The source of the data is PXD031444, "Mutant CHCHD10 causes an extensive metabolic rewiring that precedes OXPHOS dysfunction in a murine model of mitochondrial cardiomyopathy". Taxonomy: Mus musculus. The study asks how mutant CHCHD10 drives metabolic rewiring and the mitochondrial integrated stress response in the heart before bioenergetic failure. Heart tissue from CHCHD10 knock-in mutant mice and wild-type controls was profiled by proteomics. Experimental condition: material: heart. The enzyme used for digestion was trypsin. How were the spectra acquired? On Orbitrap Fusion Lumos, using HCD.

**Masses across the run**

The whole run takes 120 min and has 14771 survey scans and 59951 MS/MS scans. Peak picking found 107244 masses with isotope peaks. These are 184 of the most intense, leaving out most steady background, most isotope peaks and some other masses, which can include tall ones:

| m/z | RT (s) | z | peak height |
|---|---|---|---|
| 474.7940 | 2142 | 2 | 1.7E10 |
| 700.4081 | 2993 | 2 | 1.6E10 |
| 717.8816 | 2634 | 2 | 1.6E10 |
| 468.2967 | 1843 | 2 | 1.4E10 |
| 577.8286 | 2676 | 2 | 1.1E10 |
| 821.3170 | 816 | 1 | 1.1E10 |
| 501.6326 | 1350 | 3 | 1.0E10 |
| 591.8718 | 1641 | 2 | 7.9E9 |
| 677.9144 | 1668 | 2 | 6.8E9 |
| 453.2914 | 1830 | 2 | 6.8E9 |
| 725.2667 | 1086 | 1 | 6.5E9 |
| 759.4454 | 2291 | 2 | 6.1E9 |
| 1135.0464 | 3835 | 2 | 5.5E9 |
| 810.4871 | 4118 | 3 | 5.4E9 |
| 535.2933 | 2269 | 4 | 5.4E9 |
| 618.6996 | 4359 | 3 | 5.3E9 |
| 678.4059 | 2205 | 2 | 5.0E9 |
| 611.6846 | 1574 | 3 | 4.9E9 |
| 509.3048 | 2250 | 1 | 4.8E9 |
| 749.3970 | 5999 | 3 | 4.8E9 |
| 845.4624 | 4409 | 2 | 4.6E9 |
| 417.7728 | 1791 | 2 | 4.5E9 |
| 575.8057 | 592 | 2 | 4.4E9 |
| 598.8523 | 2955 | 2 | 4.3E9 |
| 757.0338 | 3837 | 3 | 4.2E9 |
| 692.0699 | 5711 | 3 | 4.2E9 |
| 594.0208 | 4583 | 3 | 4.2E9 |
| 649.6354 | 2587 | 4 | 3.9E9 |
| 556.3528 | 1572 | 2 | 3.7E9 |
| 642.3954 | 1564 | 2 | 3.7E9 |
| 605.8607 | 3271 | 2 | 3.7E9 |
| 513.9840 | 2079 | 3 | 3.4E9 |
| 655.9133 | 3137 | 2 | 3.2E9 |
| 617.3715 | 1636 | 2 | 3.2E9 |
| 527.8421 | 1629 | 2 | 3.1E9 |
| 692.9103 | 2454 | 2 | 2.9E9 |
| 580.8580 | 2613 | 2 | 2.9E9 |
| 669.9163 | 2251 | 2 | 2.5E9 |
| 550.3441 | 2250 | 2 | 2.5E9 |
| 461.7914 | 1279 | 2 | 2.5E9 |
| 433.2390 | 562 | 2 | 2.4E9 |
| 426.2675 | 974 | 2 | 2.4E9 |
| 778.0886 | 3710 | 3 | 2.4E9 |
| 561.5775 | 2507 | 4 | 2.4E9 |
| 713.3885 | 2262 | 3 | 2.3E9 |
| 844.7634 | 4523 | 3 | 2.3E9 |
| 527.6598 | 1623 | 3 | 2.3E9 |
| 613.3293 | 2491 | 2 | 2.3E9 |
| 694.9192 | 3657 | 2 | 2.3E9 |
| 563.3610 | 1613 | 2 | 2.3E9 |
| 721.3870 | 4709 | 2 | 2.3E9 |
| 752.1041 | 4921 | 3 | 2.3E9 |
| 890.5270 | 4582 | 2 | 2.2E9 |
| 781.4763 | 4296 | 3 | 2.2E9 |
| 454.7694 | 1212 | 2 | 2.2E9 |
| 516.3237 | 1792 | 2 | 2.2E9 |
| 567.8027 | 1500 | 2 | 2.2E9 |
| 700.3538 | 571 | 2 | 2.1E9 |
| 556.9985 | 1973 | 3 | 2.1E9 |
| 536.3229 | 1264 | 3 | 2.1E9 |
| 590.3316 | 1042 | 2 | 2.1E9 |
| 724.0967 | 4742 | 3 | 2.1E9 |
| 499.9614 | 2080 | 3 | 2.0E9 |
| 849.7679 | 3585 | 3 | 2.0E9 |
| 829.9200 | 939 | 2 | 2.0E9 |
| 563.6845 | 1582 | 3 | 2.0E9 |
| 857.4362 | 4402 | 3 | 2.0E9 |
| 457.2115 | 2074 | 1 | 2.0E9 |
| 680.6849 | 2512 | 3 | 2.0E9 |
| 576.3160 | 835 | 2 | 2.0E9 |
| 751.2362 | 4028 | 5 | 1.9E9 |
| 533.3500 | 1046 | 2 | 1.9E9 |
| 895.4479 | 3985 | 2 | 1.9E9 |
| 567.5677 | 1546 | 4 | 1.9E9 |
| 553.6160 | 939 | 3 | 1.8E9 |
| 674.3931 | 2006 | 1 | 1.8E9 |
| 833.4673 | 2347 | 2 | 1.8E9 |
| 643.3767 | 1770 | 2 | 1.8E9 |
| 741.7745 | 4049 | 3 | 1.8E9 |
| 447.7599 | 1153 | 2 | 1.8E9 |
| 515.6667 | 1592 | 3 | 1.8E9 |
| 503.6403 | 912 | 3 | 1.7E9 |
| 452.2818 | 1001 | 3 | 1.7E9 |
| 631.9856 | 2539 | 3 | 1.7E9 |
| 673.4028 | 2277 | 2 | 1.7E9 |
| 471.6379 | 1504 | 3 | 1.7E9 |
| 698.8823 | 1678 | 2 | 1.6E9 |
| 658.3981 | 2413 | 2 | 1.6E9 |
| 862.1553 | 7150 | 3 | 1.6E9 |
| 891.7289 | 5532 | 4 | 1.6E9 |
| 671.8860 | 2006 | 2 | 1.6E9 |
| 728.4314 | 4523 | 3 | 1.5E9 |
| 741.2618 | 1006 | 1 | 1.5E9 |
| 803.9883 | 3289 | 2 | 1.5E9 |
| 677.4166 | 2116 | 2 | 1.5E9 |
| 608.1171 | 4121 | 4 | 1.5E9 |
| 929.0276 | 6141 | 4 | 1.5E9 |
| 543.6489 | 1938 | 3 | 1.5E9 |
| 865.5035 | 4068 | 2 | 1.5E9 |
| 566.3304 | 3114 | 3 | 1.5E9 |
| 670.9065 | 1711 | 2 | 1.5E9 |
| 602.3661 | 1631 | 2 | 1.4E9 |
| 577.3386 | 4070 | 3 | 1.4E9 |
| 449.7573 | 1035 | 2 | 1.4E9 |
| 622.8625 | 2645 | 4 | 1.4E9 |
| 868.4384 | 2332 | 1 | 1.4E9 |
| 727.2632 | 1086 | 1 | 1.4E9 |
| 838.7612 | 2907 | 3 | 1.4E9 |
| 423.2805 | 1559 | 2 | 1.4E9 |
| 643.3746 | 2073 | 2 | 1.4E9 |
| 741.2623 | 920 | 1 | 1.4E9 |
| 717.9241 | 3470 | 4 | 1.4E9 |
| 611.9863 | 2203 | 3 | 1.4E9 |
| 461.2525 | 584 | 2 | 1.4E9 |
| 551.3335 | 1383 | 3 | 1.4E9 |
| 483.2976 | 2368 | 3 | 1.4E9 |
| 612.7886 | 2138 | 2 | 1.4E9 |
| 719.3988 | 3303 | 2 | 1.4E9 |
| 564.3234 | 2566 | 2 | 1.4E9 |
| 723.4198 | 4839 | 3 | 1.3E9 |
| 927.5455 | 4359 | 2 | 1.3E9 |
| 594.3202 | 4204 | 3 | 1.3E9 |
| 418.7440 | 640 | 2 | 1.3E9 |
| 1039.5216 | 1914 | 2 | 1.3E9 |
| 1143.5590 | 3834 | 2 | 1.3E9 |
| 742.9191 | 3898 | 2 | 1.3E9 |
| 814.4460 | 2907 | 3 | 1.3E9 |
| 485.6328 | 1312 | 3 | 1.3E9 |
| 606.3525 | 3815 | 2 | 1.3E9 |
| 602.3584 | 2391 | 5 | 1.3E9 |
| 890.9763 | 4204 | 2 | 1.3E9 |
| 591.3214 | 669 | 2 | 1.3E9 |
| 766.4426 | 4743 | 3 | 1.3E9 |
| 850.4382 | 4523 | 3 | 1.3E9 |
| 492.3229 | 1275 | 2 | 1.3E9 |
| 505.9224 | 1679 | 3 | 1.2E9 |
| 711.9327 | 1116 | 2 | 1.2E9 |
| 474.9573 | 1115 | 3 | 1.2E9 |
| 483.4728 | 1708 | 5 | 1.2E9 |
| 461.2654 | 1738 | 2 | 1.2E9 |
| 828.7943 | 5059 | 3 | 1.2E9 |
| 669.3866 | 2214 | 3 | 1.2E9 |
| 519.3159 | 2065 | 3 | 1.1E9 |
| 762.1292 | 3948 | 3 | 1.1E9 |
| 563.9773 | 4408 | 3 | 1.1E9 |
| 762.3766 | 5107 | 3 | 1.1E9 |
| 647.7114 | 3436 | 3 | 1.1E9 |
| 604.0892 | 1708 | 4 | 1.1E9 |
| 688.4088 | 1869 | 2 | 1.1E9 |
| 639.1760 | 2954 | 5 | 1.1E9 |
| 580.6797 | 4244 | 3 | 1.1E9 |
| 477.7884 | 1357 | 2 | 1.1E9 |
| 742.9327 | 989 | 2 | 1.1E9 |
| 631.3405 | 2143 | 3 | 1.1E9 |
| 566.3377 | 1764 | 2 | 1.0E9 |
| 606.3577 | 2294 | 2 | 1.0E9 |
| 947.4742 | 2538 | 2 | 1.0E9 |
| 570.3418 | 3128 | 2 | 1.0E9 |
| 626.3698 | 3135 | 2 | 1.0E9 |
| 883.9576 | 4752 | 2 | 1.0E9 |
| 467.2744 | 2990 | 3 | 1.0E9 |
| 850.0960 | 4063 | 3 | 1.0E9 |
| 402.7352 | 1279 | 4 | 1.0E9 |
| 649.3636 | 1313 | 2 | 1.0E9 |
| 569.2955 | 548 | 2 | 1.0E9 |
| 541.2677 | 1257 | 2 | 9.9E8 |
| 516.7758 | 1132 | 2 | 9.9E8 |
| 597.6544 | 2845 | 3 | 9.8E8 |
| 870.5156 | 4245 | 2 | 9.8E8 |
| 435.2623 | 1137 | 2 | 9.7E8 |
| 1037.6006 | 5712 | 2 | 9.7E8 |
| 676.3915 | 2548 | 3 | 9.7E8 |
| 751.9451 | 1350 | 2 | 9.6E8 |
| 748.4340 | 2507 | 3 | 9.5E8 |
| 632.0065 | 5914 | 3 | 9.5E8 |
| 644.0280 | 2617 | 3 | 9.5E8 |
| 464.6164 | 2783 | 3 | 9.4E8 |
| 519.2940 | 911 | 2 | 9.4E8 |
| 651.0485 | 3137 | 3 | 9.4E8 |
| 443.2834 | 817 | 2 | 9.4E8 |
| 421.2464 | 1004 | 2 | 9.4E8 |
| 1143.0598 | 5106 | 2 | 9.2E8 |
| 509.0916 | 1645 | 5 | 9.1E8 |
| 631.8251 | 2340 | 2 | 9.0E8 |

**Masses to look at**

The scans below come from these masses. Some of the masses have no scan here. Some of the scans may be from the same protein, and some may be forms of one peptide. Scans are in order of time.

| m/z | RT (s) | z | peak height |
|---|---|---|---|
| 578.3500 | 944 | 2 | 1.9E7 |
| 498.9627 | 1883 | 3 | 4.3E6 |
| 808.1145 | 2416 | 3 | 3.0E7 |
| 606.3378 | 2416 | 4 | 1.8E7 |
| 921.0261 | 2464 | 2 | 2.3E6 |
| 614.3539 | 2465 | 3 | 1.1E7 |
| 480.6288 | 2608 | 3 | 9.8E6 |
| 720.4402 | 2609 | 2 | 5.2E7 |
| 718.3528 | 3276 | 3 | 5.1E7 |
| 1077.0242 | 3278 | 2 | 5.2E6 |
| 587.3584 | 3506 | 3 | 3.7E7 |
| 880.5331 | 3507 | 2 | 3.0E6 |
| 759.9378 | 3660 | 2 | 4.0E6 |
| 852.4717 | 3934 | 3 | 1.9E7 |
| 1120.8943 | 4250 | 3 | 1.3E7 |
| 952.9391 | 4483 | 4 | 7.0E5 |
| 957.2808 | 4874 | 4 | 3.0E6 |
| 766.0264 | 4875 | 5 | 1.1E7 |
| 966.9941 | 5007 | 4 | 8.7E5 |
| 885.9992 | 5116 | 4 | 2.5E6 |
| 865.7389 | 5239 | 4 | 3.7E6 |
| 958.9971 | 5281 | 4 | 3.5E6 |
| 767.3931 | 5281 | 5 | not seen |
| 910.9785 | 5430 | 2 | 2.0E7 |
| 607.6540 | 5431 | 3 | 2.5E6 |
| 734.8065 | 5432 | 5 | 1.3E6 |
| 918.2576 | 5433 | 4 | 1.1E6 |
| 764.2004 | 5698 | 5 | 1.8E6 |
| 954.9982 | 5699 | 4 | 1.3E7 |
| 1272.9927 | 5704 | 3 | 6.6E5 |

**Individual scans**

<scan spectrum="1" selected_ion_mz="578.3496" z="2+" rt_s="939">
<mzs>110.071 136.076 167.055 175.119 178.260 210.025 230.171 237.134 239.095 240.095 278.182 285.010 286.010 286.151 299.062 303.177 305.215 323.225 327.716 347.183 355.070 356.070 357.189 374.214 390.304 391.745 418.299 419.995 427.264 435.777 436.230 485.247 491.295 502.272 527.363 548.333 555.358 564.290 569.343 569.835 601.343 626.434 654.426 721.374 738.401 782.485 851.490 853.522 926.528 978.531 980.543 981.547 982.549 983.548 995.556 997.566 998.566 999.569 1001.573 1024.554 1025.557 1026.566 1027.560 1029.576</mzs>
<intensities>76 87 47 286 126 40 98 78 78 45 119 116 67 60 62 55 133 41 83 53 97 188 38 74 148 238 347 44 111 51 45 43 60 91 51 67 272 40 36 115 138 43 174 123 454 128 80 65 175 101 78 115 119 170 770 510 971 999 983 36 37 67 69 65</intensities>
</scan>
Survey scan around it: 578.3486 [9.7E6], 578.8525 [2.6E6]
Sequence: [TMTpro]-IHVQAQR (prob. 99%)
From: SRA stem-loop-interacting RNA-binding protein, mitochondrial (Slirp, Q9D8T7)
Fragment annotation:
175.119: y1
303.177: y2
374.214: y3
502.272: y4
601.343: y5
738.401: y6
418.299: b1
555.358: b2
654.426: b3
782.485: b4
391.745: b4^2
853.522: b5
427.264: b5^2
491.295: b6^2
286.151: y2-NH3
357.189: y3-NH3
485.247: y4-NH3
721.374: y6-NH3
390.304: a1
527.363: a2
626.434: a3
569.343: prec-H2O^2
569.835: prec-NH3^2
436.230: int. HVQA
110.071: Imm-H
305.215: whole tag

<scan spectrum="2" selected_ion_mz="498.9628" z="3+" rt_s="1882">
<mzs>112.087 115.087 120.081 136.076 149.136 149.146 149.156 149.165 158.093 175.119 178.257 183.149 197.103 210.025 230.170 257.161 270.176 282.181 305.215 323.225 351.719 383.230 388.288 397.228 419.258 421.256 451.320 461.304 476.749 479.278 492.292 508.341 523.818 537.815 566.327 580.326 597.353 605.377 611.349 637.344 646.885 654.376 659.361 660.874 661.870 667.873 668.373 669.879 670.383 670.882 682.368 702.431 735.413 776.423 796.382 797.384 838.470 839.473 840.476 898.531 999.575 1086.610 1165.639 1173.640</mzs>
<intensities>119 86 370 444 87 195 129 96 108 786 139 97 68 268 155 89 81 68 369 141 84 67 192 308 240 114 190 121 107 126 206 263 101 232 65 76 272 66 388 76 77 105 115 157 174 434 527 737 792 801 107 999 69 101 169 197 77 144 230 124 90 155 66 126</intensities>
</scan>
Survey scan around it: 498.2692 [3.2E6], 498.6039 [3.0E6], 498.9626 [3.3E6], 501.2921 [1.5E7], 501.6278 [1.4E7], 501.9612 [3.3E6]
Sequence: [TMTpro]-SSTGRPIAFVR (prob. 99%)
From: SRA stem-loop-interacting RNA-binding protein, mitochondrial (Slirp, Q9D8T7)
Fragment annotation:
175.119: y1
421.256: y3
492.292: y4
605.377: y5
702.431: y6
351.719: y6^2
479.278: b2
580.326: b3
637.344: b4
397.228: b5^2
537.815: b8^2
611.349: b9^2
158.093: y1-NH3
257.161: y2-NH3
898.531: y8-NH3
999.575: y9-NH3
1086.610: y10-NH3
776.423: b5-NH3
282.181: int. PIA
112.087: Imm-R-NH3
120.081: Imm-F
305.215: whole tag

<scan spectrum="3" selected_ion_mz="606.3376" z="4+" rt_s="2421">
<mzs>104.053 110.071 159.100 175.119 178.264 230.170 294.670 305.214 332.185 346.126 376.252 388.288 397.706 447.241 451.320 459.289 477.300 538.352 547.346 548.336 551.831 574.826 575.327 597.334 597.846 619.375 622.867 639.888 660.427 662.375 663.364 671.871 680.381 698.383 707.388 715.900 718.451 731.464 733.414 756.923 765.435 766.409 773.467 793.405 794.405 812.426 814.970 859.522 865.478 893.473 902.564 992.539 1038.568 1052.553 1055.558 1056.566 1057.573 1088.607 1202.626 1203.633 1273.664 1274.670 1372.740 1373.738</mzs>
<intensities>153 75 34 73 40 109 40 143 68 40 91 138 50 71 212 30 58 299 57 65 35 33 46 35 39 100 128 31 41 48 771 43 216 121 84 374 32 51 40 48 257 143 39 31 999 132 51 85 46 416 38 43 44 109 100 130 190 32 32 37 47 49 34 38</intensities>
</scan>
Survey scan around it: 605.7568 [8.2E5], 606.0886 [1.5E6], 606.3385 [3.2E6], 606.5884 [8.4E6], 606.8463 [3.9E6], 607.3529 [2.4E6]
Sequence: [TMTpro]-ATEGMVVADK[TMTpro]NC[Carbamidomethyl]SK[TMTpro] (prob. 99%)
From: Proteasome subunit beta type-7 (Psmb7, P70195)
Fragment annotation:
451.320: y1
538.352: y2
698.383: y3
812.426: y4
622.867: y5^2
680.381: y6^2
715.900: y7^2
765.435: y8^2
814.970: y9^2
376.252: b1
477.300: b2
663.364: b4
794.405: b5
893.473: b6
992.539: b7
671.871: y6-NH3^2
707.388: y7-NH3^2
756.923: y8-NH3^2
459.289: b2-H2O
766.409: a5
865.478: a6
548.336: int. DK[TMTpro]
619.375: int. ADK[TMTpro]
733.414: int. ADK[TMTpro]N
104.053: Imm-M
305.214: whole tag

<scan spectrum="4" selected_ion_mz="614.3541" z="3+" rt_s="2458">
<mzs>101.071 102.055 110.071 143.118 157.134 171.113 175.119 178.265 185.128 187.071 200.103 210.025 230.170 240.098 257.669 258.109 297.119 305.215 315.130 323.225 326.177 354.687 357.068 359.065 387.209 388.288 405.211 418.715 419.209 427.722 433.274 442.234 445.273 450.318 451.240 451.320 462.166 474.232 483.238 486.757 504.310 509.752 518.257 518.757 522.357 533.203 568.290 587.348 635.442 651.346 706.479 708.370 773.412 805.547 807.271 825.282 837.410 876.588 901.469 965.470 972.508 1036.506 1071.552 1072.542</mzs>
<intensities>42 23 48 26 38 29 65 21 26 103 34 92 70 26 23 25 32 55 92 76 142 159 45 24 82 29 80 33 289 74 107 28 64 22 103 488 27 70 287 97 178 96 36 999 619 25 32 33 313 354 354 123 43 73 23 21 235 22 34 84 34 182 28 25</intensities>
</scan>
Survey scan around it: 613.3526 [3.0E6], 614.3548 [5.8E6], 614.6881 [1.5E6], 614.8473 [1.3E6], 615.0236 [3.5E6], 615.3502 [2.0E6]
Sequence: [TMTpro]-QAM[Oxidation]GEQAVALAK[TMTpro] (prob. 99%)
From: Propionyl-CoA carboxylase alpha chain, mitochondrial (Pcca, Q91ZA3)
Fragment annotation:
451.320: y1
522.357: y2
635.442: y3
706.479: y4
805.547: y5
876.588: y6
433.274: b1
504.310: b2
651.346: b3
708.370: b4
837.410: b5
965.470: b6
1036.506: b7
587.348: y9-NH3^2
773.412: b5-CH4SO
901.469: b6-CH4SO
972.508: b7-CH4SO
143.118: int. AV-CO
157.134: int. AL-CO
171.113: int. AV
185.128: int. AL
187.071: int. GE
200.103: int. QA
240.098: int. EQ-H2O
258.109: int. EQ
297.119: int. GEQ-H2O
315.130: int. GEQ
462.166: int. M[Oxidation]GEQ
101.071: Imm-Q
102.055: Imm-E
305.215: whole tag

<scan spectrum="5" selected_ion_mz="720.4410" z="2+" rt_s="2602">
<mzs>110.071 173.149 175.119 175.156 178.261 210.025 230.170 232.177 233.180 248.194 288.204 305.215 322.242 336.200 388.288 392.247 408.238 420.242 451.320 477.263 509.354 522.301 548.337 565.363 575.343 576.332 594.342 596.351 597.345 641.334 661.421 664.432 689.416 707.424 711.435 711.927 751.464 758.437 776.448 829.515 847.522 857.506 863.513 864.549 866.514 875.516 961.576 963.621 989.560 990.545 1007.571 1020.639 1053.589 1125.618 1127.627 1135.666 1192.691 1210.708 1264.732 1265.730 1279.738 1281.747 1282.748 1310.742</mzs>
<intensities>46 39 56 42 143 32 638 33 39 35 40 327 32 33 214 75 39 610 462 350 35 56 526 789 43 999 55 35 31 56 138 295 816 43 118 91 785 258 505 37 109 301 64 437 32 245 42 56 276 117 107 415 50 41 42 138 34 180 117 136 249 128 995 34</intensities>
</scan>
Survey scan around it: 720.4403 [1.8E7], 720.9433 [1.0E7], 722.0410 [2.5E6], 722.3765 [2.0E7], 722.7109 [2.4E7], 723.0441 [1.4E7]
Sequence: [TMTpro]-DGVISVNK[TMTpro] (prob. 99%)
From: Nidogen-2 (Nid2, O88322)
Fragment annotation:
451.320: y1
565.363: y2
664.432: y3
751.464: y4
864.549: y5
963.621: y6
1020.639: y7
420.242: b1
477.263: b2
576.332: b3
689.416: b4
776.448: b5
875.516: b6
989.560: b7
847.522: y5-NH3
758.437: b5-H2O
857.506: b6-H2O
392.247: a1
548.337: a3
661.421: a4
711.435: prec-H2O^2
711.927: prec-NH3^2
305.215: whole tag

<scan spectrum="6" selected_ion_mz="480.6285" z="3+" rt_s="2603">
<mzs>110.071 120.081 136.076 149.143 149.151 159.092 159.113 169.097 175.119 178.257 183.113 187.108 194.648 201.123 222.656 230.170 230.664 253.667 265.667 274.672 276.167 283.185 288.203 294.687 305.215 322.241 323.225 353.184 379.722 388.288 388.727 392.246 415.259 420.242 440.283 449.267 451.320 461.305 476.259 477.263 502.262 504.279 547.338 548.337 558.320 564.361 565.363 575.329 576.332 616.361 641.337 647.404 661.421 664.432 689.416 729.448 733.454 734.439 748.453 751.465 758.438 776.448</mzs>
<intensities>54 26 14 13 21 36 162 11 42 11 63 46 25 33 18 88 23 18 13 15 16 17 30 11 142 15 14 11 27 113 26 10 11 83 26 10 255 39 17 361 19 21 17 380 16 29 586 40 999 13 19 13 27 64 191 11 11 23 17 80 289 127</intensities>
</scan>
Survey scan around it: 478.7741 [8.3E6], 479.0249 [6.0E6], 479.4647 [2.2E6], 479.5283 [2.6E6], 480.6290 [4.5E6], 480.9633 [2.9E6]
The same neutral mass as scan 5, in a different charge state and at about the same time. The peaks in common include that scan's b2, b3, b4, b5, y1, y2, y3 and y4.
Sequence: [TMTpro]-DGVISVNK[TMTpro] (prob. 99%)
From: Nidogen-2 (Nid2, O88322)
Fragment annotation:
451.320: y1
565.363: y2
283.185: y2^2
664.432: y3
751.465: y4
420.242: b1
477.263: b2
576.332: b3
689.416: b4
776.448: b5
274.672: y2-NH3^2
647.404: y3-NH3
733.454: y4-H2O
734.439: y4-NH3
558.320: b3-H2O
758.438: b5-H2O
392.246: a1
449.267: a2
548.337: a3
661.421: a4
748.453: a5
159.113: int. SV-CO
169.097: int. SV-H2O
183.113: int. IS-H2O
187.108: int. SV
201.123: int. IS
305.215: whole tag

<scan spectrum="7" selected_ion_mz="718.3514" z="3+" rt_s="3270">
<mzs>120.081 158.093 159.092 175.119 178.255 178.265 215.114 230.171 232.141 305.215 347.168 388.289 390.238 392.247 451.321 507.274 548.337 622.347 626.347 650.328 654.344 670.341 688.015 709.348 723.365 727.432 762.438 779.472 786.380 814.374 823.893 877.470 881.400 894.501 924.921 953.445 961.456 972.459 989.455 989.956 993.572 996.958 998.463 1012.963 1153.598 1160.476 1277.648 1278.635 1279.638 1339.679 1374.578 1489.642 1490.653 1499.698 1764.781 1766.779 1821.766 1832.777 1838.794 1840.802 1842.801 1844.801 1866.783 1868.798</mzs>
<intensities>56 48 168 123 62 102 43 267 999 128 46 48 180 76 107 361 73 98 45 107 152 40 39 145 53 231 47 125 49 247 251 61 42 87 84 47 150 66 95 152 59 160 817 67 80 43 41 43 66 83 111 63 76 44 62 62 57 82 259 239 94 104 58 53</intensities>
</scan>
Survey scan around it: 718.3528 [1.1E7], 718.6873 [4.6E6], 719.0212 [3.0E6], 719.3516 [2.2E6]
Sequence: [TMTpro]-SDFC[Carbamidomethyl]WC[Carbamidomethyl]VDK[TMTpro]DGR (prob. 99%)
From: Nidogen-2 (Nid2, O88322)
Fragment annotation:
175.119: y1
232.141: y2
347.168: y3
779.472: y4
390.238: y4^2
894.501: y5
993.572: y6
1153.598: y7
1339.679: y8
670.341: y8^2
1499.698: y9
823.893: y10^2
881.400: y11^2
392.247: b1
507.274: b2
654.344: b3
814.374: b4
1160.476: b6
1374.578: b8
961.456: b10^2
158.093: y1-NH3
215.114: y2-NH3
762.438: y4-NH3
877.470: y5-NH3
626.347: a3
786.380: a4
548.337: int. DK[TMTpro]
120.081: Imm-F
159.092: Imm-W
305.215: whole tag

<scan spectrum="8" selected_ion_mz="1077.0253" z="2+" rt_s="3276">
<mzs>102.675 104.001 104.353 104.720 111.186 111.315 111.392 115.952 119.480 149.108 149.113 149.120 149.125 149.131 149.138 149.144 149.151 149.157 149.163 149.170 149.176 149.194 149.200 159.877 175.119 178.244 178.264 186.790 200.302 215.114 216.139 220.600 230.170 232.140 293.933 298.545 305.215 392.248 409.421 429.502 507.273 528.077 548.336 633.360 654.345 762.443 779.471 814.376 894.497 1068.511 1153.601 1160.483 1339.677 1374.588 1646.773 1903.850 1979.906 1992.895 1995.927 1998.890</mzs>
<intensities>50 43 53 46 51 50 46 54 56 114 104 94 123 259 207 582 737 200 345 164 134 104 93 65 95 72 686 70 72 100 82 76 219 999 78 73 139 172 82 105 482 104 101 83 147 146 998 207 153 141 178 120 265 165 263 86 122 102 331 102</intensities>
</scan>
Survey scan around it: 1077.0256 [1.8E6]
Same neutral mass as scan 7, in a different charge state and at about the same time. Shared peaks include that scan's b6, b8, y1, y2, y4, y5, y7 and y8.
Sequence: [TMTpro]-SDFC[Carbamidomethyl]WC[Carbamidomethyl]VDK[TMTpro]DGR (prob. 99%)
From: Nidogen-2 (Nid2, O88322)
Fragment annotation:
175.119: y1
232.140: y2
779.471: y4
894.497: y5
1153.601: y7
1339.677: y8
1646.773: y10
392.248: b1
507.273: b2
654.345: b3
814.376: b4
1160.483: b6
1374.588: b8
215.114: y2-NH3
762.443: y4-NH3
1068.511: prec-NH3^2
548.336: int. DK[TMTpro]
305.215: whole tag

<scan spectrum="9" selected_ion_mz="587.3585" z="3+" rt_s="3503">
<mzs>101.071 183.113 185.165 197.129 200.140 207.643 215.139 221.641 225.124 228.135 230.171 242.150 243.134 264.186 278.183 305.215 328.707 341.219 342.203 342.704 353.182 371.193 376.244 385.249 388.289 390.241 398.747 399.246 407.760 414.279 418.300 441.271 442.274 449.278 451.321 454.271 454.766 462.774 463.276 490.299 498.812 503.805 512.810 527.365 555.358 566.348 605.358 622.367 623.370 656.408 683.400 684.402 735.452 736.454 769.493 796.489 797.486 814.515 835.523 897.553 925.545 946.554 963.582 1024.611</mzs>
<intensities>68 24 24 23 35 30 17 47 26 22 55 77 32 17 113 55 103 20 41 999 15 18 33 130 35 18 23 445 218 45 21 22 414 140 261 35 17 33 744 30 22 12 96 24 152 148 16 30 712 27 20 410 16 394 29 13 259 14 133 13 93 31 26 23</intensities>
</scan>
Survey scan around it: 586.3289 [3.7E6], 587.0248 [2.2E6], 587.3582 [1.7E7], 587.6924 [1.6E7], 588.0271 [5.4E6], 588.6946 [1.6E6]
Sequence: [TMTpro]-HIEIQVLGDK[TMTpro] (prob. 99%)
From: Propionyl-CoA carboxylase alpha chain, mitochondrial (Pcca, Q91ZA3)
Fragment annotation:
451.321: y1
566.348: y2
623.370: y3
736.454: y4
835.523: y5
963.582: y6
442.274: b1
221.641: b1^2
555.358: b2
278.183: b2^2
684.402: b3
342.704: b3^2
797.486: b4
399.246: b4^2
925.545: b5
463.276: b5^2
1024.611: b6
512.810: b6^2
605.358: y3-H2O
946.554: y6-NH3
390.241: b4-H2O^2
454.271: b5-H2O^2
454.766: b5-NH3^2
503.805: b6-H2O^2
414.279: a1
527.365: a2
656.408: a3
769.493: a4
897.553: a5
200.140: int. QV-CO
215.139: int. IE-CO
225.124: int. IE-H2O
228.135: int. QV
242.150: int. IQ
243.134: int. IE
341.219: int. IQV
353.182: int. EIQ-H2O
371.193: int. EIQ
101.071: Imm-Q
305.215: whole tag

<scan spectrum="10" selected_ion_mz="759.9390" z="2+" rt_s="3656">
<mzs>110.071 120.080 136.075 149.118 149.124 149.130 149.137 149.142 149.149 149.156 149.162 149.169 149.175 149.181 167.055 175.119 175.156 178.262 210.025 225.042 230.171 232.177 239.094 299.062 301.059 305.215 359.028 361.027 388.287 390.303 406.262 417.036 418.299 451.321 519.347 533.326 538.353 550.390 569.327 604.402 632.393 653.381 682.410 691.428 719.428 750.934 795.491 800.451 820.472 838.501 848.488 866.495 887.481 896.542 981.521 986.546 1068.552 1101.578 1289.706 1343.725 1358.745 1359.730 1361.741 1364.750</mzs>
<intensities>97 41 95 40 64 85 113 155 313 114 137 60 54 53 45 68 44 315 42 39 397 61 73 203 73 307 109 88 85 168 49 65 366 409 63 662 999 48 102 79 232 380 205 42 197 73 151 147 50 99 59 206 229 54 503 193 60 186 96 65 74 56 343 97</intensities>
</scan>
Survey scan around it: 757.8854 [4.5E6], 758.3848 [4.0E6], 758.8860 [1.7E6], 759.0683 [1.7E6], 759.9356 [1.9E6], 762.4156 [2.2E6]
Sequence: [TMTpro]-IDVSFN[Deamidated]SK[TMTpro] (prob. 99%)
From: Nidogen-2 (Nid2, O88322)
Fragment annotation:
451.321: y1
538.353: y2
653.381: y3
800.451: y4
887.481: y5
986.546: y6
1101.578: y7
418.299: b1
533.326: b2
632.393: b3
719.428: b4
866.495: b5
981.521: b6
1068.552: b7
848.488: b5-H2O
390.303: a1
604.402: a3
691.428: a4
838.501: a5
750.934: prec-H2O^2
120.080: Imm-F
305.215: whole tag

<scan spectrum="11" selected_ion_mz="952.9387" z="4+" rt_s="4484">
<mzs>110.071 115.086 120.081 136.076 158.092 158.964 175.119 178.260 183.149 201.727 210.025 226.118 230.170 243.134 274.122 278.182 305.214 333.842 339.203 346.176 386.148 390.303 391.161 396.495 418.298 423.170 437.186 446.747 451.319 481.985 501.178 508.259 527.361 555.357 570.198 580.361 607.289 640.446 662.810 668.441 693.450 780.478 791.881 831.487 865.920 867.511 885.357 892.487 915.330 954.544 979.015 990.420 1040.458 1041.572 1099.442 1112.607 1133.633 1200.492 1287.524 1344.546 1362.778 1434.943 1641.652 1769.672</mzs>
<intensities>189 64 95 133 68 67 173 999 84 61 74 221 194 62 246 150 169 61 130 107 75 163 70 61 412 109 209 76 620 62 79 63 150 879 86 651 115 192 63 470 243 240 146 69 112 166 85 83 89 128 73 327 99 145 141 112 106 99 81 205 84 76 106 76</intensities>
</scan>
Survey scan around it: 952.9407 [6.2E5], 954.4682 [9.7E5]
Sequence: [TMTpro]-IHIPQC[Carbamidomethyl]DDQGNFVPLQC[Carbamidomethyl]HGSTGFC[Carbamidomethyl]WC[Carbamidomethyl]VDR picked at isotope +1 (prob. 90%)
From: Nidogen-2 (Nid2, O88322)
Fragment annotation:
175.119: y1
1099.442: y8
1200.492: y9
1287.524: y10
1344.546: y11
885.357: y14^2
990.420: y16^2
418.298: b1
555.357: b2
278.182: b2^2
668.441: b3
791.881: b11^2
158.092: y1-NH3
390.303: a1
527.361: a2
640.446: a3
339.203: int. IPQ
386.148: int. PQC[Carbamidomethyl]
501.178: int. PQC[Carbamidomethyl]D
110.071: Imm-H
120.081: Imm-F
305.214: whole tag

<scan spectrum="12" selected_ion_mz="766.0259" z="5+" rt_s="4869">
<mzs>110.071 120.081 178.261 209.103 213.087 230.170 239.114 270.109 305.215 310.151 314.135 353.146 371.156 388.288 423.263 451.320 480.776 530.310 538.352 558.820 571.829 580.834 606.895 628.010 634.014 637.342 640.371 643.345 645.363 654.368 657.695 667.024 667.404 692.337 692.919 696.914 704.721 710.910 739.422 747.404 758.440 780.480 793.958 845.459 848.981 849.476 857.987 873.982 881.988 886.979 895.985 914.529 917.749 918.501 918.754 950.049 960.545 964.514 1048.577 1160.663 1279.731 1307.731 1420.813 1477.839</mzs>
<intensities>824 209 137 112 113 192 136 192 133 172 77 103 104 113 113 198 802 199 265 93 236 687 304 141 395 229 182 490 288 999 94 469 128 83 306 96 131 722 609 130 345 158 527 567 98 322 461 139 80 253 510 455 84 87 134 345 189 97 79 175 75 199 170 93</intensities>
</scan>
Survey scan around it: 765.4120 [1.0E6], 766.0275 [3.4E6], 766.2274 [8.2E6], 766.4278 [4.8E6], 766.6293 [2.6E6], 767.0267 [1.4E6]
Sequence: [TMTpro]-RLAAEDVTFIGPDTHAIQAMGDK[TMTpro]IESK[TMTpro] (prob. 99%)
From: Propionyl-CoA carboxylase alpha chain, mitochondrial (Pcca, Q91ZA3)
Fragment annotation:
451.320: y1
538.352: y2
780.480: y4
606.895: y5^2
692.919: y7^2
758.440: y8^2
793.958: y9^2
857.987: y10^2
914.529: y11^2
950.049: y12^2
423.263: b5^2
960.545: b6
480.776: b6^2
530.310: b7^2
1160.663: b8
580.834: b8^2
1307.731: b9
654.368: b9^2
1420.813: b10
710.910: b10^2
1477.839: b11
739.422: b11^2
845.459: b13^2
895.985: b14^2
964.514: b15^2
643.345: b15^3
667.024: b16^3
704.721: b17^3
747.404: b18^3
848.981: y10-H2O^2
849.476: y10-NH3^2
571.829: b8-H2O^2
645.363: b9-H2O^2
886.979: b14-H2O^2
1279.731: a9
209.103: int. HA
213.087: int. PD
239.114: int. TH
270.109: int. GPD
310.151: int. THA
314.135: int. PDT
371.156: int. GPDT
110.071: Imm-H
120.081: Imm-F
305.215: whole tag

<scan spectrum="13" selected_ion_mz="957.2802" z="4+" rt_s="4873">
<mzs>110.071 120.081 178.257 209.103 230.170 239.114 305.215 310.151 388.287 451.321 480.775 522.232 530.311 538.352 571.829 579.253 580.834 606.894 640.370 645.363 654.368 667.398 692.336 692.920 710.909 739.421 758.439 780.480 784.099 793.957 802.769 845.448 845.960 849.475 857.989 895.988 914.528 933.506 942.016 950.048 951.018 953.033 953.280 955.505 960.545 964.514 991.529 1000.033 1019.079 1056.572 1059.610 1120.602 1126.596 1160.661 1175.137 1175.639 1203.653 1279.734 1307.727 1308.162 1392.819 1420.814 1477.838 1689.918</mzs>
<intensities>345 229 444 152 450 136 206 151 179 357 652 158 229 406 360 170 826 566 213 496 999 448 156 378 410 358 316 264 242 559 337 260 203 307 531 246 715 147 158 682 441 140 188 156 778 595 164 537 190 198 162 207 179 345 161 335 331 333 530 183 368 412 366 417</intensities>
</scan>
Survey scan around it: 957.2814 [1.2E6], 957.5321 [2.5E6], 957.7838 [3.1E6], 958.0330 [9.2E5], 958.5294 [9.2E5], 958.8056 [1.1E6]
Same neutral mass as scan 12, at another charge and at about the same time. Shared peaks include scan 12's y4, y5^2, y7^2, y8^2, y9^2, y10^2, y11^2 and y12^2.
Sequence: [TMTpro]-RLAAEDVTFIGPDTHAIQAMGDK[TMTpro]IESK[TMTpro] (prob. 99%)
From: Propionyl-CoA carboxylase alpha chain, mitochondrial (Pcca, Q91ZA3)
Fragment annotation:
451.321: y1
538.352: y2
667.398: y3
780.480: y4
606.894: y5^2
692.920: y7^2
758.439: y8^2
793.957: y9^2
857.989: y10^2
914.528: y11^2
950.048: y12^2
1175.137: y16^2
1203.653: y17^2
802.769: y17^3
960.545: b6
480.775: b6^2
1059.610: b7
530.311: b7^2
1160.661: b8
580.834: b8^2
1307.727: b9
654.368: b9^2
1420.814: b10
710.909: b10^2
1477.838: b11
739.421: b11^2
1689.918: b13
895.988: b14^2
964.514: b15^2
1000.033: b16^2
1056.572: b17^2
1120.602: b18^2
849.475: y10-NH3^2
571.829: b8-H2O^2
645.363: b9-H2O^2
955.505: b15-H2O^2
991.529: b16-NH3^2
1279.734: a9
1392.819: a10
953.033: prec-NH3^4
209.103: int. HA
239.114: int. TH
310.151: int. THA
522.232: int. PDTHA
110.071: Imm-H
120.081: Imm-F
305.215: whole tag
953.280: prec-NH3^4 isotope
1175.639: y16^2 isotope

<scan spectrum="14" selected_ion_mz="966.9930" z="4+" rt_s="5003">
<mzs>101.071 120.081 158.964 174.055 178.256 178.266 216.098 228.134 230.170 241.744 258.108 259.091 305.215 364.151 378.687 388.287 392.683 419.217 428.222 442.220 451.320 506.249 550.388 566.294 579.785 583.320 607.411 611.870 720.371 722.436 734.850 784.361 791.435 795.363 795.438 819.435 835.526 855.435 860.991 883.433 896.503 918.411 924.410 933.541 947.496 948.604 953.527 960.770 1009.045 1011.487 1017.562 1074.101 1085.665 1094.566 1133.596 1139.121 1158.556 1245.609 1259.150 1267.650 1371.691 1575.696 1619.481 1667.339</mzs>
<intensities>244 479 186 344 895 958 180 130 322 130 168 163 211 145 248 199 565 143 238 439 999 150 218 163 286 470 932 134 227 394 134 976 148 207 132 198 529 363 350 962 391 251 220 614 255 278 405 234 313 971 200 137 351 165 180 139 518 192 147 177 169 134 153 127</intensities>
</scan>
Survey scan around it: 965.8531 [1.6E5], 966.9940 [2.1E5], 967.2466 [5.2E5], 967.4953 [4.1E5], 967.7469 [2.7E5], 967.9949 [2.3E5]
Sequence: [TMTpro]-GM[Oxidation]GW[Dioxidation]VQFSSQEELQNALQQEHHIIDGVK[TMTpro] (prob. 90%)
From: SRA stem-loop-interacting RNA-binding protein, mitochondrial (Slirp, Q9D8T7)
Fragment annotation:
451.320: y1
550.388: y2
607.411: y3
722.436: y4
835.526: y5
948.604: y6
1085.665: y7
611.870: y8^2
860.991: y12^2
896.503: y13^2
953.527: y14^2
1017.562: y15^2
1074.101: y16^2
566.294: b3
784.361: b4
883.433: b5
1011.487: b6
1158.556: b7
1245.609: b8
795.438: y11-H2O^2
1009.045: y15-NH3^2
819.435: b5-CH4SO
947.496: b6-CH4SO
1094.566: b7-CH4SO
855.435: a5
216.098: int. SQ
228.134: int. VQ
258.108: int. QE
259.091: int. EE
101.071: Imm-Q
120.081: Imm-F
305.215: whole tag

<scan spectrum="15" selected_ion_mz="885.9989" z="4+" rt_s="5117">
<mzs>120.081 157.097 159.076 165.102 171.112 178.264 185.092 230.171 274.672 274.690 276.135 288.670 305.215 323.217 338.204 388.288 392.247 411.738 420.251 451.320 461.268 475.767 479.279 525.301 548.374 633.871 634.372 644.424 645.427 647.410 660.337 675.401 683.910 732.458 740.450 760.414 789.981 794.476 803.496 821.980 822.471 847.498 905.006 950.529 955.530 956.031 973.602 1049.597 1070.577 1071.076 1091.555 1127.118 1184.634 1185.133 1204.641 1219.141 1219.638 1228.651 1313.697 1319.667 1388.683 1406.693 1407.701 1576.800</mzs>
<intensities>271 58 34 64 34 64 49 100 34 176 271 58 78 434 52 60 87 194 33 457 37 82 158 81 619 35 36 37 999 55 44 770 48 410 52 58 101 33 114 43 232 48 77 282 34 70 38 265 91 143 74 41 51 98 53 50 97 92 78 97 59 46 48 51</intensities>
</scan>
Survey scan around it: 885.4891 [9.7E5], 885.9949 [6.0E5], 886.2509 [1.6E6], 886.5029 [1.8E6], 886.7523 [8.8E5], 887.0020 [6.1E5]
Sequence: [TMTpro]-SSPVFQVPK[TMTpro]DDTTELDSLGLASPPK[TMTpro] (prob. 99%)
From: Predicted gene, 56451 (Gm56451, A0A338P6I9)
Fragment annotation:
451.320: y1
548.374: y2
274.690: y2^2
645.427: y3
323.217: y3^2
732.458: y4
803.496: y5
973.602: y7
392.247: b1
479.279: b2
675.401: b4
822.471: b5
950.529: b6
1049.597: b7
789.981: b9^2
847.498: b10^2
905.006: b11^2
955.530: b12^2
1070.577: b14^2
1127.118: b15^2
1184.634: b16^2
461.268: b2-H2O
1219.141: b17-H2O^2
1219.638: b17-NH3^2
647.410: a4
794.476: a5
157.097: int. SP-CO
159.076: int. AS
171.112: int. LG
185.092: int. SP
276.135: int. FQ
760.414: int. PK[TMTpro]DD
120.081: Imm-F
305.215: whole tag
956.031: b12^2 isotope
1071.076: b14^2 isotope
1185.133: b16^2 isotope

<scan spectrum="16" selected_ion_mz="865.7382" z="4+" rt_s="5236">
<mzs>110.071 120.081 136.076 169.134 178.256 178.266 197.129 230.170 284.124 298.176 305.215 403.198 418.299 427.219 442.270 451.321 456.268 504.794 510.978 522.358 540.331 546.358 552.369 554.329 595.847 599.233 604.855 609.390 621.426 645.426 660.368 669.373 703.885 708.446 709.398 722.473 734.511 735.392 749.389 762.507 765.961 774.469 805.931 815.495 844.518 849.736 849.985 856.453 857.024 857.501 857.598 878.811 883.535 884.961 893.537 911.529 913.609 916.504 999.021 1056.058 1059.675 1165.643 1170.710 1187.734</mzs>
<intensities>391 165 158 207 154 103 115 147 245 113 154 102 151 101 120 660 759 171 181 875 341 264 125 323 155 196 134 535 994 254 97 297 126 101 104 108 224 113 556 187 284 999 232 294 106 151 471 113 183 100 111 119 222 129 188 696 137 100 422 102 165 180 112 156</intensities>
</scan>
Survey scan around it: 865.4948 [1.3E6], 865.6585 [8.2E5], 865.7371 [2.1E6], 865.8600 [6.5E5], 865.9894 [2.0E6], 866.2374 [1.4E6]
Sequence: [TMTpro]-LQVEHPVTEC[Carbamidomethyl]ITGLDLVQEM[Oxidation]ILVAK[TMTpro] (prob. 99%)
From: Propionyl-CoA carboxylase alpha chain, mitochondrial (Pcca, Q91ZA3)
Fragment annotation:
451.321: y1
522.358: y2
621.426: y3
734.511: y4
418.299: b1
546.358: b2
645.426: b3
774.469: b4
911.529: b5
456.268: b5^2
504.794: b6^2
554.329: b7^2
604.855: b8^2
669.373: b9^2
749.389: b10^2
805.931: b11^2
856.453: b12^2
884.961: b13^2
999.021: b15^2
1059.675: y7-CH4SO
1187.734: y8-CH4SO
595.847: b8-H2O^2
660.368: b9-H2O^2
883.535: a5
849.736: prec-CH4SO^4
169.134: int. PV-CO
197.129: int. PV
298.176: int. PVT
427.219: int. PVTE
110.071: Imm-H
305.215: whole tag
849.985: prec-CH4SO^4 isotope

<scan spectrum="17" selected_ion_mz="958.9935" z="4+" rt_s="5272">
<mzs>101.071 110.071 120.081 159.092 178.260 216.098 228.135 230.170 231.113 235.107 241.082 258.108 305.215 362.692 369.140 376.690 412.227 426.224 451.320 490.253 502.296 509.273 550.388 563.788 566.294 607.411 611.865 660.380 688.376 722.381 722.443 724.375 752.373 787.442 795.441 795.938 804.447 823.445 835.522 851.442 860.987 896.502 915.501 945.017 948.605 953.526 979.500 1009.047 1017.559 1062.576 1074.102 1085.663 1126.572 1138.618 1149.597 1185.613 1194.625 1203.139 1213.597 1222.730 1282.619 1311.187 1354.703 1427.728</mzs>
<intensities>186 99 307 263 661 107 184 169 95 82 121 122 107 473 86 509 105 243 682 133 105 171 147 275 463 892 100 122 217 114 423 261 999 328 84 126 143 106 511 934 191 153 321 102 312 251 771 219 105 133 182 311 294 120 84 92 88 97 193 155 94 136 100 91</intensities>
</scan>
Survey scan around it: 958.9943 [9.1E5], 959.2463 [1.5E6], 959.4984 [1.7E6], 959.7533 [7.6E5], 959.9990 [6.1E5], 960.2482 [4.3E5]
Against scan 14, this peptide measures about 32.00 Da lighter. Shared peaks include scan 14's y6, y7, y8^2, y12^2, y13^2, y14^2, y15^2 and y16^2. Shifted by that mass: scan 14's b4 to 752.373, b5 to 851.442, b6 to 979.500, b7 to 1126.572, b8 to 1213.597.
Sequence: [TMTpro]-GM[Oxidation]GWVQFSSQEELQNALQQEHHIIDGVK[TMTpro] (prob. 99%)
From: SRA stem-loop-interacting RNA-binding protein, mitochondrial (Slirp, Q9D8T7)
Fragment annotation:
451.320: y1
550.388: y2
607.411: y3
722.443: y4
835.522: y5
948.605: y6
1085.663: y7
1222.730: y8
611.865: y8^2
804.447: y11^2
860.987: y12^2
896.502: y13^2
953.526: y14^2
1017.559: y15^2
1074.102: y16^2
1138.618: y17^2
1203.139: y18^2
1427.728: y22^2
509.273: b2
566.294: b3
752.373: b4
851.442: b5
979.500: b6
1126.572: b7
1213.597: b8
795.441: y11-H2O^2
795.938: y11-NH3^2
945.017: y14-NH3^2
1009.047: y15-NH3^2
1194.625: y18-NH3^2
502.296: b3-CH4SO
688.376: b4-CH4SO
787.442: b5-CH4SO
915.501: b6-CH4SO
1062.576: b7-CH4SO
1149.597: b8-CH4SO
1282.619: b9-H2O
724.375: a4
823.445: a5
1185.613: a8
216.098: int. SQ
228.135: int. VQ
235.107: int. FS
258.108: int. QE
101.071: Imm-Q
110.071: Imm-H
120.081: Imm-F
159.092: Imm-W
305.215: whole tag

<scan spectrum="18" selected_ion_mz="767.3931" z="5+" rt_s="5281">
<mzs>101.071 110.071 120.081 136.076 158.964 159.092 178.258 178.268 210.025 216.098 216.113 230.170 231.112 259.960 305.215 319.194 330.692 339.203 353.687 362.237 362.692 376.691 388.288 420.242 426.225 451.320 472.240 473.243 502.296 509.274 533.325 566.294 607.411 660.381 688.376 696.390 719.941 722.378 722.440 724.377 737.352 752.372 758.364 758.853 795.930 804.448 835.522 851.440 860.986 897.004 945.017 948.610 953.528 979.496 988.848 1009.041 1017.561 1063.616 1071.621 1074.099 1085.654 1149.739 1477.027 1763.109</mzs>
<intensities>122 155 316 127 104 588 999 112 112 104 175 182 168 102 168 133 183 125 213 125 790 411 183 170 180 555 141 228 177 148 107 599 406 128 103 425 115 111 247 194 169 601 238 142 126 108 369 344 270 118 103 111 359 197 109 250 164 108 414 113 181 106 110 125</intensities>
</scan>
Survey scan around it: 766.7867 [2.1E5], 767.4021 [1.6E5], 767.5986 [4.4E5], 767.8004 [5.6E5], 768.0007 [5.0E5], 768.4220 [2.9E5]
Same neutral mass as scan 17, at another charge and at about the same time. The peaks in common include scan 17's y5, y6, y7, y11^2, y12^2, y14^2, y15^2 and y16^2.
Sequence: [TMTpro]-GM[Oxidation]GWVQFSSQEELQNALQQEHHIIDGVK[TMTpro] (prob. 90%)
From: SRA stem-loop-interacting RNA-binding protein, mitochondrial (Slirp, Q9D8T7)
Fragment annotation:
451.320: y1
607.411: y3
722.440: y4
835.522: y5
948.610: y6
1085.654: y7
804.448: y11^2
860.986: y12^2
953.528: y14^2
1017.561: y15^2
1074.099: y16^2
362.237: b1
509.274: b2
566.294: b3
752.372: b4
851.440: b5
979.496: b6
795.930: y11-NH3^2
945.017: y14-NH3^2
1009.041: y15-NH3^2
502.296: b3-CH4SO
688.376: b4-CH4SO
724.377: a4
216.098: int. SQ
101.071: Imm-Q
110.071: Imm-H
120.081: Imm-F
159.092: Imm-W
305.215: whole tag

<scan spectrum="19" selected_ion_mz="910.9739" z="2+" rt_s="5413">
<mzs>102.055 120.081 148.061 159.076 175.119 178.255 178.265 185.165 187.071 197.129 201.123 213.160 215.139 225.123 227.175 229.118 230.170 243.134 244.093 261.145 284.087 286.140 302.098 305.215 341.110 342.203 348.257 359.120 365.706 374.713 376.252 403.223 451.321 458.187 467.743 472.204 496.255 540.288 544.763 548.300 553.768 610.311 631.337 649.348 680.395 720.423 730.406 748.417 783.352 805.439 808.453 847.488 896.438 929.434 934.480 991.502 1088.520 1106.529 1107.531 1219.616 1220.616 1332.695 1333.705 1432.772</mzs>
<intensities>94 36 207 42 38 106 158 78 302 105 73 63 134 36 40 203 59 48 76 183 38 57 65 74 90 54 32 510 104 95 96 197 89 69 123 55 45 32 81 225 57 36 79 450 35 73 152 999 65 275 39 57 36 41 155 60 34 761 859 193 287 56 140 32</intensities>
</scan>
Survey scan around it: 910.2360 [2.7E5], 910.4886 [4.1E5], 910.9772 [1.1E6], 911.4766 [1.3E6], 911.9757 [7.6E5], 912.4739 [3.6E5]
Sequence: [TMTpro]-AGDTVGEGDLLVELE (prob. 99%)
From: Propionyl-CoA carboxylase alpha chain, mitochondrial (Pcca, Q91ZA3)
Fragment annotation:
148.061: y1
261.145: y2
376.252: b1
548.300: b3
649.348: b4
748.417: b5
805.439: b6
934.480: b7
991.502: b8
1106.529: b9
1219.616: b10
1332.695: b11
243.134: y2-H2O
631.337: b4-H2O
730.406: b5-H2O
1088.520: b9-H2O
348.257: a1
720.423: a5
159.076: int. GE-CO
185.165: int. LV-CO
187.071: int. GE
201.123: int. TV
213.160: int. LV
227.175: int. LL
229.118: int. DL
244.093: int. GEG
284.087: int. EGD-H2O
286.140: int. VGE
302.098: int. EGD
342.203: int. DLL
359.120: int. GEGD
102.055: Imm-E
305.215: whole tag
1107.531: b9 isotope
1220.616: b10 isotope

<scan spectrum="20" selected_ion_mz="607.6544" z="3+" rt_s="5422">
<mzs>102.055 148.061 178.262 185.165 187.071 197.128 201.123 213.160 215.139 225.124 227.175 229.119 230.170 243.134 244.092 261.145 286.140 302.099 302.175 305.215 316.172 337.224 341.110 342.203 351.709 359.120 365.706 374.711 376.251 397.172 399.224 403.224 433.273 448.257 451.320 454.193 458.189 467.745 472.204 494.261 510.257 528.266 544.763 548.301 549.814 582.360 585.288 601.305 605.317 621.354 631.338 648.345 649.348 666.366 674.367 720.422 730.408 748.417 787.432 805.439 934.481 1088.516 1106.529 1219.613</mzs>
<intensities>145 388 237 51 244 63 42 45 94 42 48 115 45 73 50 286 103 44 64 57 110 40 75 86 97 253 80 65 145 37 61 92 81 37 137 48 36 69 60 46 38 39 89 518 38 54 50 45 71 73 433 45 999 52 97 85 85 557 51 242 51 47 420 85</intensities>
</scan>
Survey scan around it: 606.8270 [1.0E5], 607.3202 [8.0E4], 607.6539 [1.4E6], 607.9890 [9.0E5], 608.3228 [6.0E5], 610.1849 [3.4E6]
The same neutral mass as scan 19, at another charge and at about the same time. Shared peaks include that scan's b4, b5, b6, b7, b9, b10, y1 and y2.
Sequence: [TMTpro]-AGDTVGEGDLLVELE (prob. 99%)
From: Propionyl-CoA carboxylase alpha chain, mitochondrial (Pcca, Q91ZA3)
Fragment annotation:
148.061: y1
261.145: y2
376.251: b1
433.273: b2
548.301: b3
649.348: b4
748.417: b5
805.439: b6
934.481: b7
1106.529: b9
1219.613: b10
243.134: y2-H2O
631.338: b4-H2O
730.408: b5-H2O
787.432: b6-H2O
1088.516: b9-H2O
621.354: a4
720.422: a5
185.165: int. LV-CO
187.071: int. GE
201.123: int. TV
213.160: int. LV
227.175: int. LL
229.119: int. DL
244.092: int. GEG
286.140: int. VGE
302.099: int. EGD
342.203: int. DLL
359.120: int. GEGD
399.224: int. GDLL
102.055: Imm-E
305.215: whole tag

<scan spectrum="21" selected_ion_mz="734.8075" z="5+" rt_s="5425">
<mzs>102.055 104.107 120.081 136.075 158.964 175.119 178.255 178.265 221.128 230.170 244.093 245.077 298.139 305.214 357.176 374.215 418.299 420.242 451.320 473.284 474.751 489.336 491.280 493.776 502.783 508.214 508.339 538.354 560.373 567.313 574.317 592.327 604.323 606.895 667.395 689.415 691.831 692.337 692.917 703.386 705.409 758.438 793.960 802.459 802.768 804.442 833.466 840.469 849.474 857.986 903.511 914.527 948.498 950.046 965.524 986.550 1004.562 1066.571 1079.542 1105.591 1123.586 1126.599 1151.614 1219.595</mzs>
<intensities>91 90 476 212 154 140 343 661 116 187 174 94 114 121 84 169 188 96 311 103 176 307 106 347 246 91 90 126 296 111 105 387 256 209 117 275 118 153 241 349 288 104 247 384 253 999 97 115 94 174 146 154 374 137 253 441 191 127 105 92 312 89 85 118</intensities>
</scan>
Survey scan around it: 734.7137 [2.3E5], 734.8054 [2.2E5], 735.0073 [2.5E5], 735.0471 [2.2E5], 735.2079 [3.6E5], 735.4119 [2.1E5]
Relative to scan 13, the neutral mass is about 156.09 Da lighter. The peaks in common include that scan's y5^2, y7^2, y8^2, y9^2, y10^2, y11^2, y12^2 and y17^3. Shifted by that mass: scan 13's b6 to 804.442 (b5 here), b7 to 903.511 (b6 here), b8 to 1004.562 (b7 here).
Sequence: [TMTpro]-LAAEDVTFIGPDTHAIQAMGDK[TMTpro]IESK[TMTpro] (prob. 99%)
From: Propionyl-CoA carboxylase alpha chain, mitochondrial (Pcca, Q91ZA3)
Fragment annotation:
451.320: y1
538.354: y2
667.395: y3
606.895: y5^2
692.917: y7^2
758.438: y8^2
793.960: y9^2
857.986: y10^2
914.527: y11^2
950.046: y12^2
802.768: y17^3
840.469: y18^3
418.299: b1
489.336: b2
560.373: b3
689.415: b4
804.442: b5
903.511: b6
1004.562: b7
849.474: y10-NH3^2
986.550: b7-H2O
245.077: int. ED
102.055: Imm-E
120.081: Imm-F
305.214: whole tag
Another precursor seems to contribute: [TMTpro]-DATLQDMGTYVVMVGAAR (3+), giving y1 175.119, y4 374.215, y5 473.284, b2 491.280, b3 592.327, y6 604.323, b4 705.409, y8 802.459, b5 833.466, b6 948.498, y9 965.524, y10 1066.571, b7 1079.542, y11 1123.586

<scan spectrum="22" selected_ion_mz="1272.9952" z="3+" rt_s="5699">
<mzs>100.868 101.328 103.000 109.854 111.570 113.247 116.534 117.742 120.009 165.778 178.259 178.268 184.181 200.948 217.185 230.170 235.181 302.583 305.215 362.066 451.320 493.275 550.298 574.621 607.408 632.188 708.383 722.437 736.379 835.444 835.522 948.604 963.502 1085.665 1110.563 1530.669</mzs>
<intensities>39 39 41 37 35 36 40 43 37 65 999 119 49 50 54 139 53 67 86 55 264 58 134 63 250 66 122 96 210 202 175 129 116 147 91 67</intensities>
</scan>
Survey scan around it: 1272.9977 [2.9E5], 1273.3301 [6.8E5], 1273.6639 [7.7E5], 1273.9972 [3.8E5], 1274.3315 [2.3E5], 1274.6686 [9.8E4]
Relative to scan 18, this peptide measures about 15.97 Da lighter. The peaks in common include scan 18's y1, y3, y4, y5, y6 and y7.
Sequence: [TMTpro]-GMGWVQFSSQEELQNALQQEHHIIDGVK[TMTpro] (prob. 90%)
From: SRA stem-loop-interacting RNA-binding protein, mitochondrial (Slirp, Q9D8T7)
Fragment annotation:
451.320: y1
607.408: y3
722.437: y4
835.522: y5
948.604: y6
1085.665: y7
493.275: b2
550.298: b3
736.379: b4
835.444: b5
963.502: b6
1110.563: b7
708.383: a4
305.215: whole tag

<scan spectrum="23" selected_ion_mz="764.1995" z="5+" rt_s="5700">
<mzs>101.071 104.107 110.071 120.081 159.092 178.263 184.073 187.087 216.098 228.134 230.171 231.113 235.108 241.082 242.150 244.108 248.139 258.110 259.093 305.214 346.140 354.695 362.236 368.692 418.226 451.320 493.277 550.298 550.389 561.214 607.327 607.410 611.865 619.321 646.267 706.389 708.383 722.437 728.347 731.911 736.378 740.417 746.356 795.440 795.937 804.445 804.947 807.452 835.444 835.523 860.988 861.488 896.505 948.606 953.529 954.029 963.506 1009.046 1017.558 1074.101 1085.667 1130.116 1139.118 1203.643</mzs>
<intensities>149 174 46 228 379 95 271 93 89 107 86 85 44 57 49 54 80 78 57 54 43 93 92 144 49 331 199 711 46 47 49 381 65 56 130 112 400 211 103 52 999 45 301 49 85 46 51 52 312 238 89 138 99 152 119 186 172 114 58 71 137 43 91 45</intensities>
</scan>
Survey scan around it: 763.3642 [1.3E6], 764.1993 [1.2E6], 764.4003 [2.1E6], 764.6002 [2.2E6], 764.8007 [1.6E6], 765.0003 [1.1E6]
Same neutral mass as scan 22, in a different charge state and at about the same time. Recurring here: scan 22's b5, b6, y1, y3, y4, y5, y6 and y7.
Sequence: [TMTpro]-GMGWVQFSSQEELQNALQQEHHIIDGVK[TMTpro] (prob. 99%)
From: SRA stem-loop-interacting RNA-binding protein, mitochondrial (Slirp, Q9D8T7)
Fragment annotation:
451.320: y1
550.389: y2
607.410: y3
722.437: y4
835.523: y5
948.606: y6
1085.667: y7
611.865: y8^2
740.417: y10^2
804.445: y11^2
860.988: y12^2
896.505: y13^2
953.529: y14^2
1017.558: y15^2
1074.101: y16^2
362.236: b1
493.277: b2
550.298: b3
736.378: b4
835.444: b5
963.506: b6
795.440: y11-H2O^2
795.937: y11-NH3^2
1009.046: y15-NH3^2
1130.116: y17-NH3^2
708.383: a4
807.452: a5
216.098: int. SQ
228.134: int. VQ
235.108: int. FS
241.082: int. EE-H2O
242.150: int. LQ
244.108: int. GW
258.110: int. QE
259.093: int. EE
101.071: Imm-Q
110.071: Imm-H
120.081: Imm-F
159.092: Imm-W
305.214: whole tag
804.947: y11^2 isotope
861.488: y12^2 isotope
954.029: y14^2 isotope

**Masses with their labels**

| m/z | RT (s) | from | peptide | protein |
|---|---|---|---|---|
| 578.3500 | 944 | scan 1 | [TMTpro]-IHVQAQR | Slirp |
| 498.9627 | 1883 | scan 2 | [TMTpro]-SSTGRPIAFVR | Slirp |
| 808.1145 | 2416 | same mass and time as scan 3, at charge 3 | [TMTpro]-ATEGMVVADK[TMTpro]NC[Carbamidomethyl]SK[TMTpro] | Psmb7 |
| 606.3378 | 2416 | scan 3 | [TMTpro]-ATEGMVVADK[TMTpro]NC[Carbamidomethyl]SK[TMTpro] | Psmb7 |
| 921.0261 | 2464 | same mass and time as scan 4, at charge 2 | [TMTpro]-QAM[Oxidation]GEQAVALAK[TMTpro] | Pcca |
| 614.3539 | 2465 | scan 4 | [TMTpro]-QAM[Oxidation]GEQAVALAK[TMTpro] | Pcca |
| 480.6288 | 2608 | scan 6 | [TMTpro]-DGVISVNK[TMTpro] | Nid2 |
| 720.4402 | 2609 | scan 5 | [TMTpro]-DGVISVNK[TMTpro] | Nid2 |
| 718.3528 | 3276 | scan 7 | [TMTpro]-SDFC[Carbamidomethyl]WC[Carbamidomethyl]VDK[TMTpro]DGR | Nid2 |
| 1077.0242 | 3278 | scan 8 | [TMTpro]-SDFC[Carbamidomethyl]WC[Carbamidomethyl]VDK[TMTpro]DGR | Nid2 |
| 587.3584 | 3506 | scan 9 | [TMTpro]-HIEIQVLGDK[TMTpro] | Pcca |
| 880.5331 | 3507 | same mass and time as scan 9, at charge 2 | [TMTpro]-HIEIQVLGDK[TMTpro] | Pcca |
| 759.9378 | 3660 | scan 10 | [TMTpro]-IDVSFN[Deamidated]SK[TMTpro] | Nid2 |
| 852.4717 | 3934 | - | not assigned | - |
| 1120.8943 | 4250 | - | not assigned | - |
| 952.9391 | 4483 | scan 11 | [TMTpro]-IHIPQC[Carbamidomethyl]DDQGNFVPLQC[Carbamidomethyl]HGSTGFC[Carbamidomethyl]WC[Carbamidomethyl]VDR picked at isotope +1 | Nid2 |
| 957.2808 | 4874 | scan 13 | [TMTpro]-RLAAEDVTFIGPDTHAIQAMGDK[TMTpro]IESK[TMTpro] | Pcca |
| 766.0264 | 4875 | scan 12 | [TMTpro]-RLAAEDVTFIGPDTHAIQAMGDK[TMTpro]IESK[TMTpro] | Pcca |
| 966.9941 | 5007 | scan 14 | [TMTpro]-GM[Oxidation]GW[Dioxidation]VQFSSQEELQNALQQEHHIIDGVK[TMTpro] | Slirp |
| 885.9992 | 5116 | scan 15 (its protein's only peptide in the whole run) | [TMTpro]-SSPVFQVPK[TMTpro]DDTTELDSLGLASPPK[TMTpro] | Predicted gene, 56451 (A0A338P6I9) (rests on one peptide) |
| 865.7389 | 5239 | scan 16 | [TMTpro]-LQVEHPVTEC[Carbamidomethyl]ITGLDLVQEM[Oxidation]ILVAK[TMTpro] | Pcca |
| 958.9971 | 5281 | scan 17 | [TMTpro]-GM[Oxidation]GWVQFSSQEELQNALQQEHHIIDGVK[TMTpro] | Slirp |
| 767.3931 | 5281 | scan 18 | [TMTpro]-GM[Oxidation]GWVQFSSQEELQNALQQEHHIIDGVK[TMTpro] | Slirp |
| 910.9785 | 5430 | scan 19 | [TMTpro]-AGDTVGEGDLLVELE | Pcca |
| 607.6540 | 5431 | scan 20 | [TMTpro]-AGDTVGEGDLLVELE | Pcca |
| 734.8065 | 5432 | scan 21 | [TMTpro]-LAAEDVTFIGPDTHAIQAMGDK[TMTpro]IESK[TMTpro] | Pcca |
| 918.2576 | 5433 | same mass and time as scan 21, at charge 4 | [TMTpro]-LAAEDVTFIGPDTHAIQAMGDK[TMTpro]IESK[TMTpro] | Pcca |
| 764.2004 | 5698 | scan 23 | [TMTpro]-GMGWVQFSSQEELQNALQQEHHIIDGVK[TMTpro] | Slirp |
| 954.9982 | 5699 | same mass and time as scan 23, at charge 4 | [TMTpro]-GMGWVQFSSQEELQNALQQEHHIIDGVK[TMTpro] | Slirp |
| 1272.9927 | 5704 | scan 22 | [TMTpro]-GMGWVQFSSQEELQNALQQEHHIIDGVK[TMTpro] | Slirp |

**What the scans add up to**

- Scans 1, 2, 14, 17, 18, 22 and 23: 3 peptides of SRA stem-loop-interacting RNA-binding protein, mitochondrial (Slirp, Q9D8T7). These scans cover residues 14-24 and 61-95 of its 112 residues.
- Scans 4, 9, 12, 13, 16, 19, 20 and 21: 6 peptides of Propionyl-CoA carboxylase alpha chain, mitochondrial (Pcca, Q91ZA3). These scans cover residues 151-177, 265-274, 310-321, 350-374 and 710-724 of its 724 residues.
- Scans 5, 6, 7, 8, 10 and 11: 4 peptides of Nidogen-2 (Nid2, O88322). These scans cover residues 342-349, 986-1014, 1086-1097 and 1364-1371 of its 1403 residues.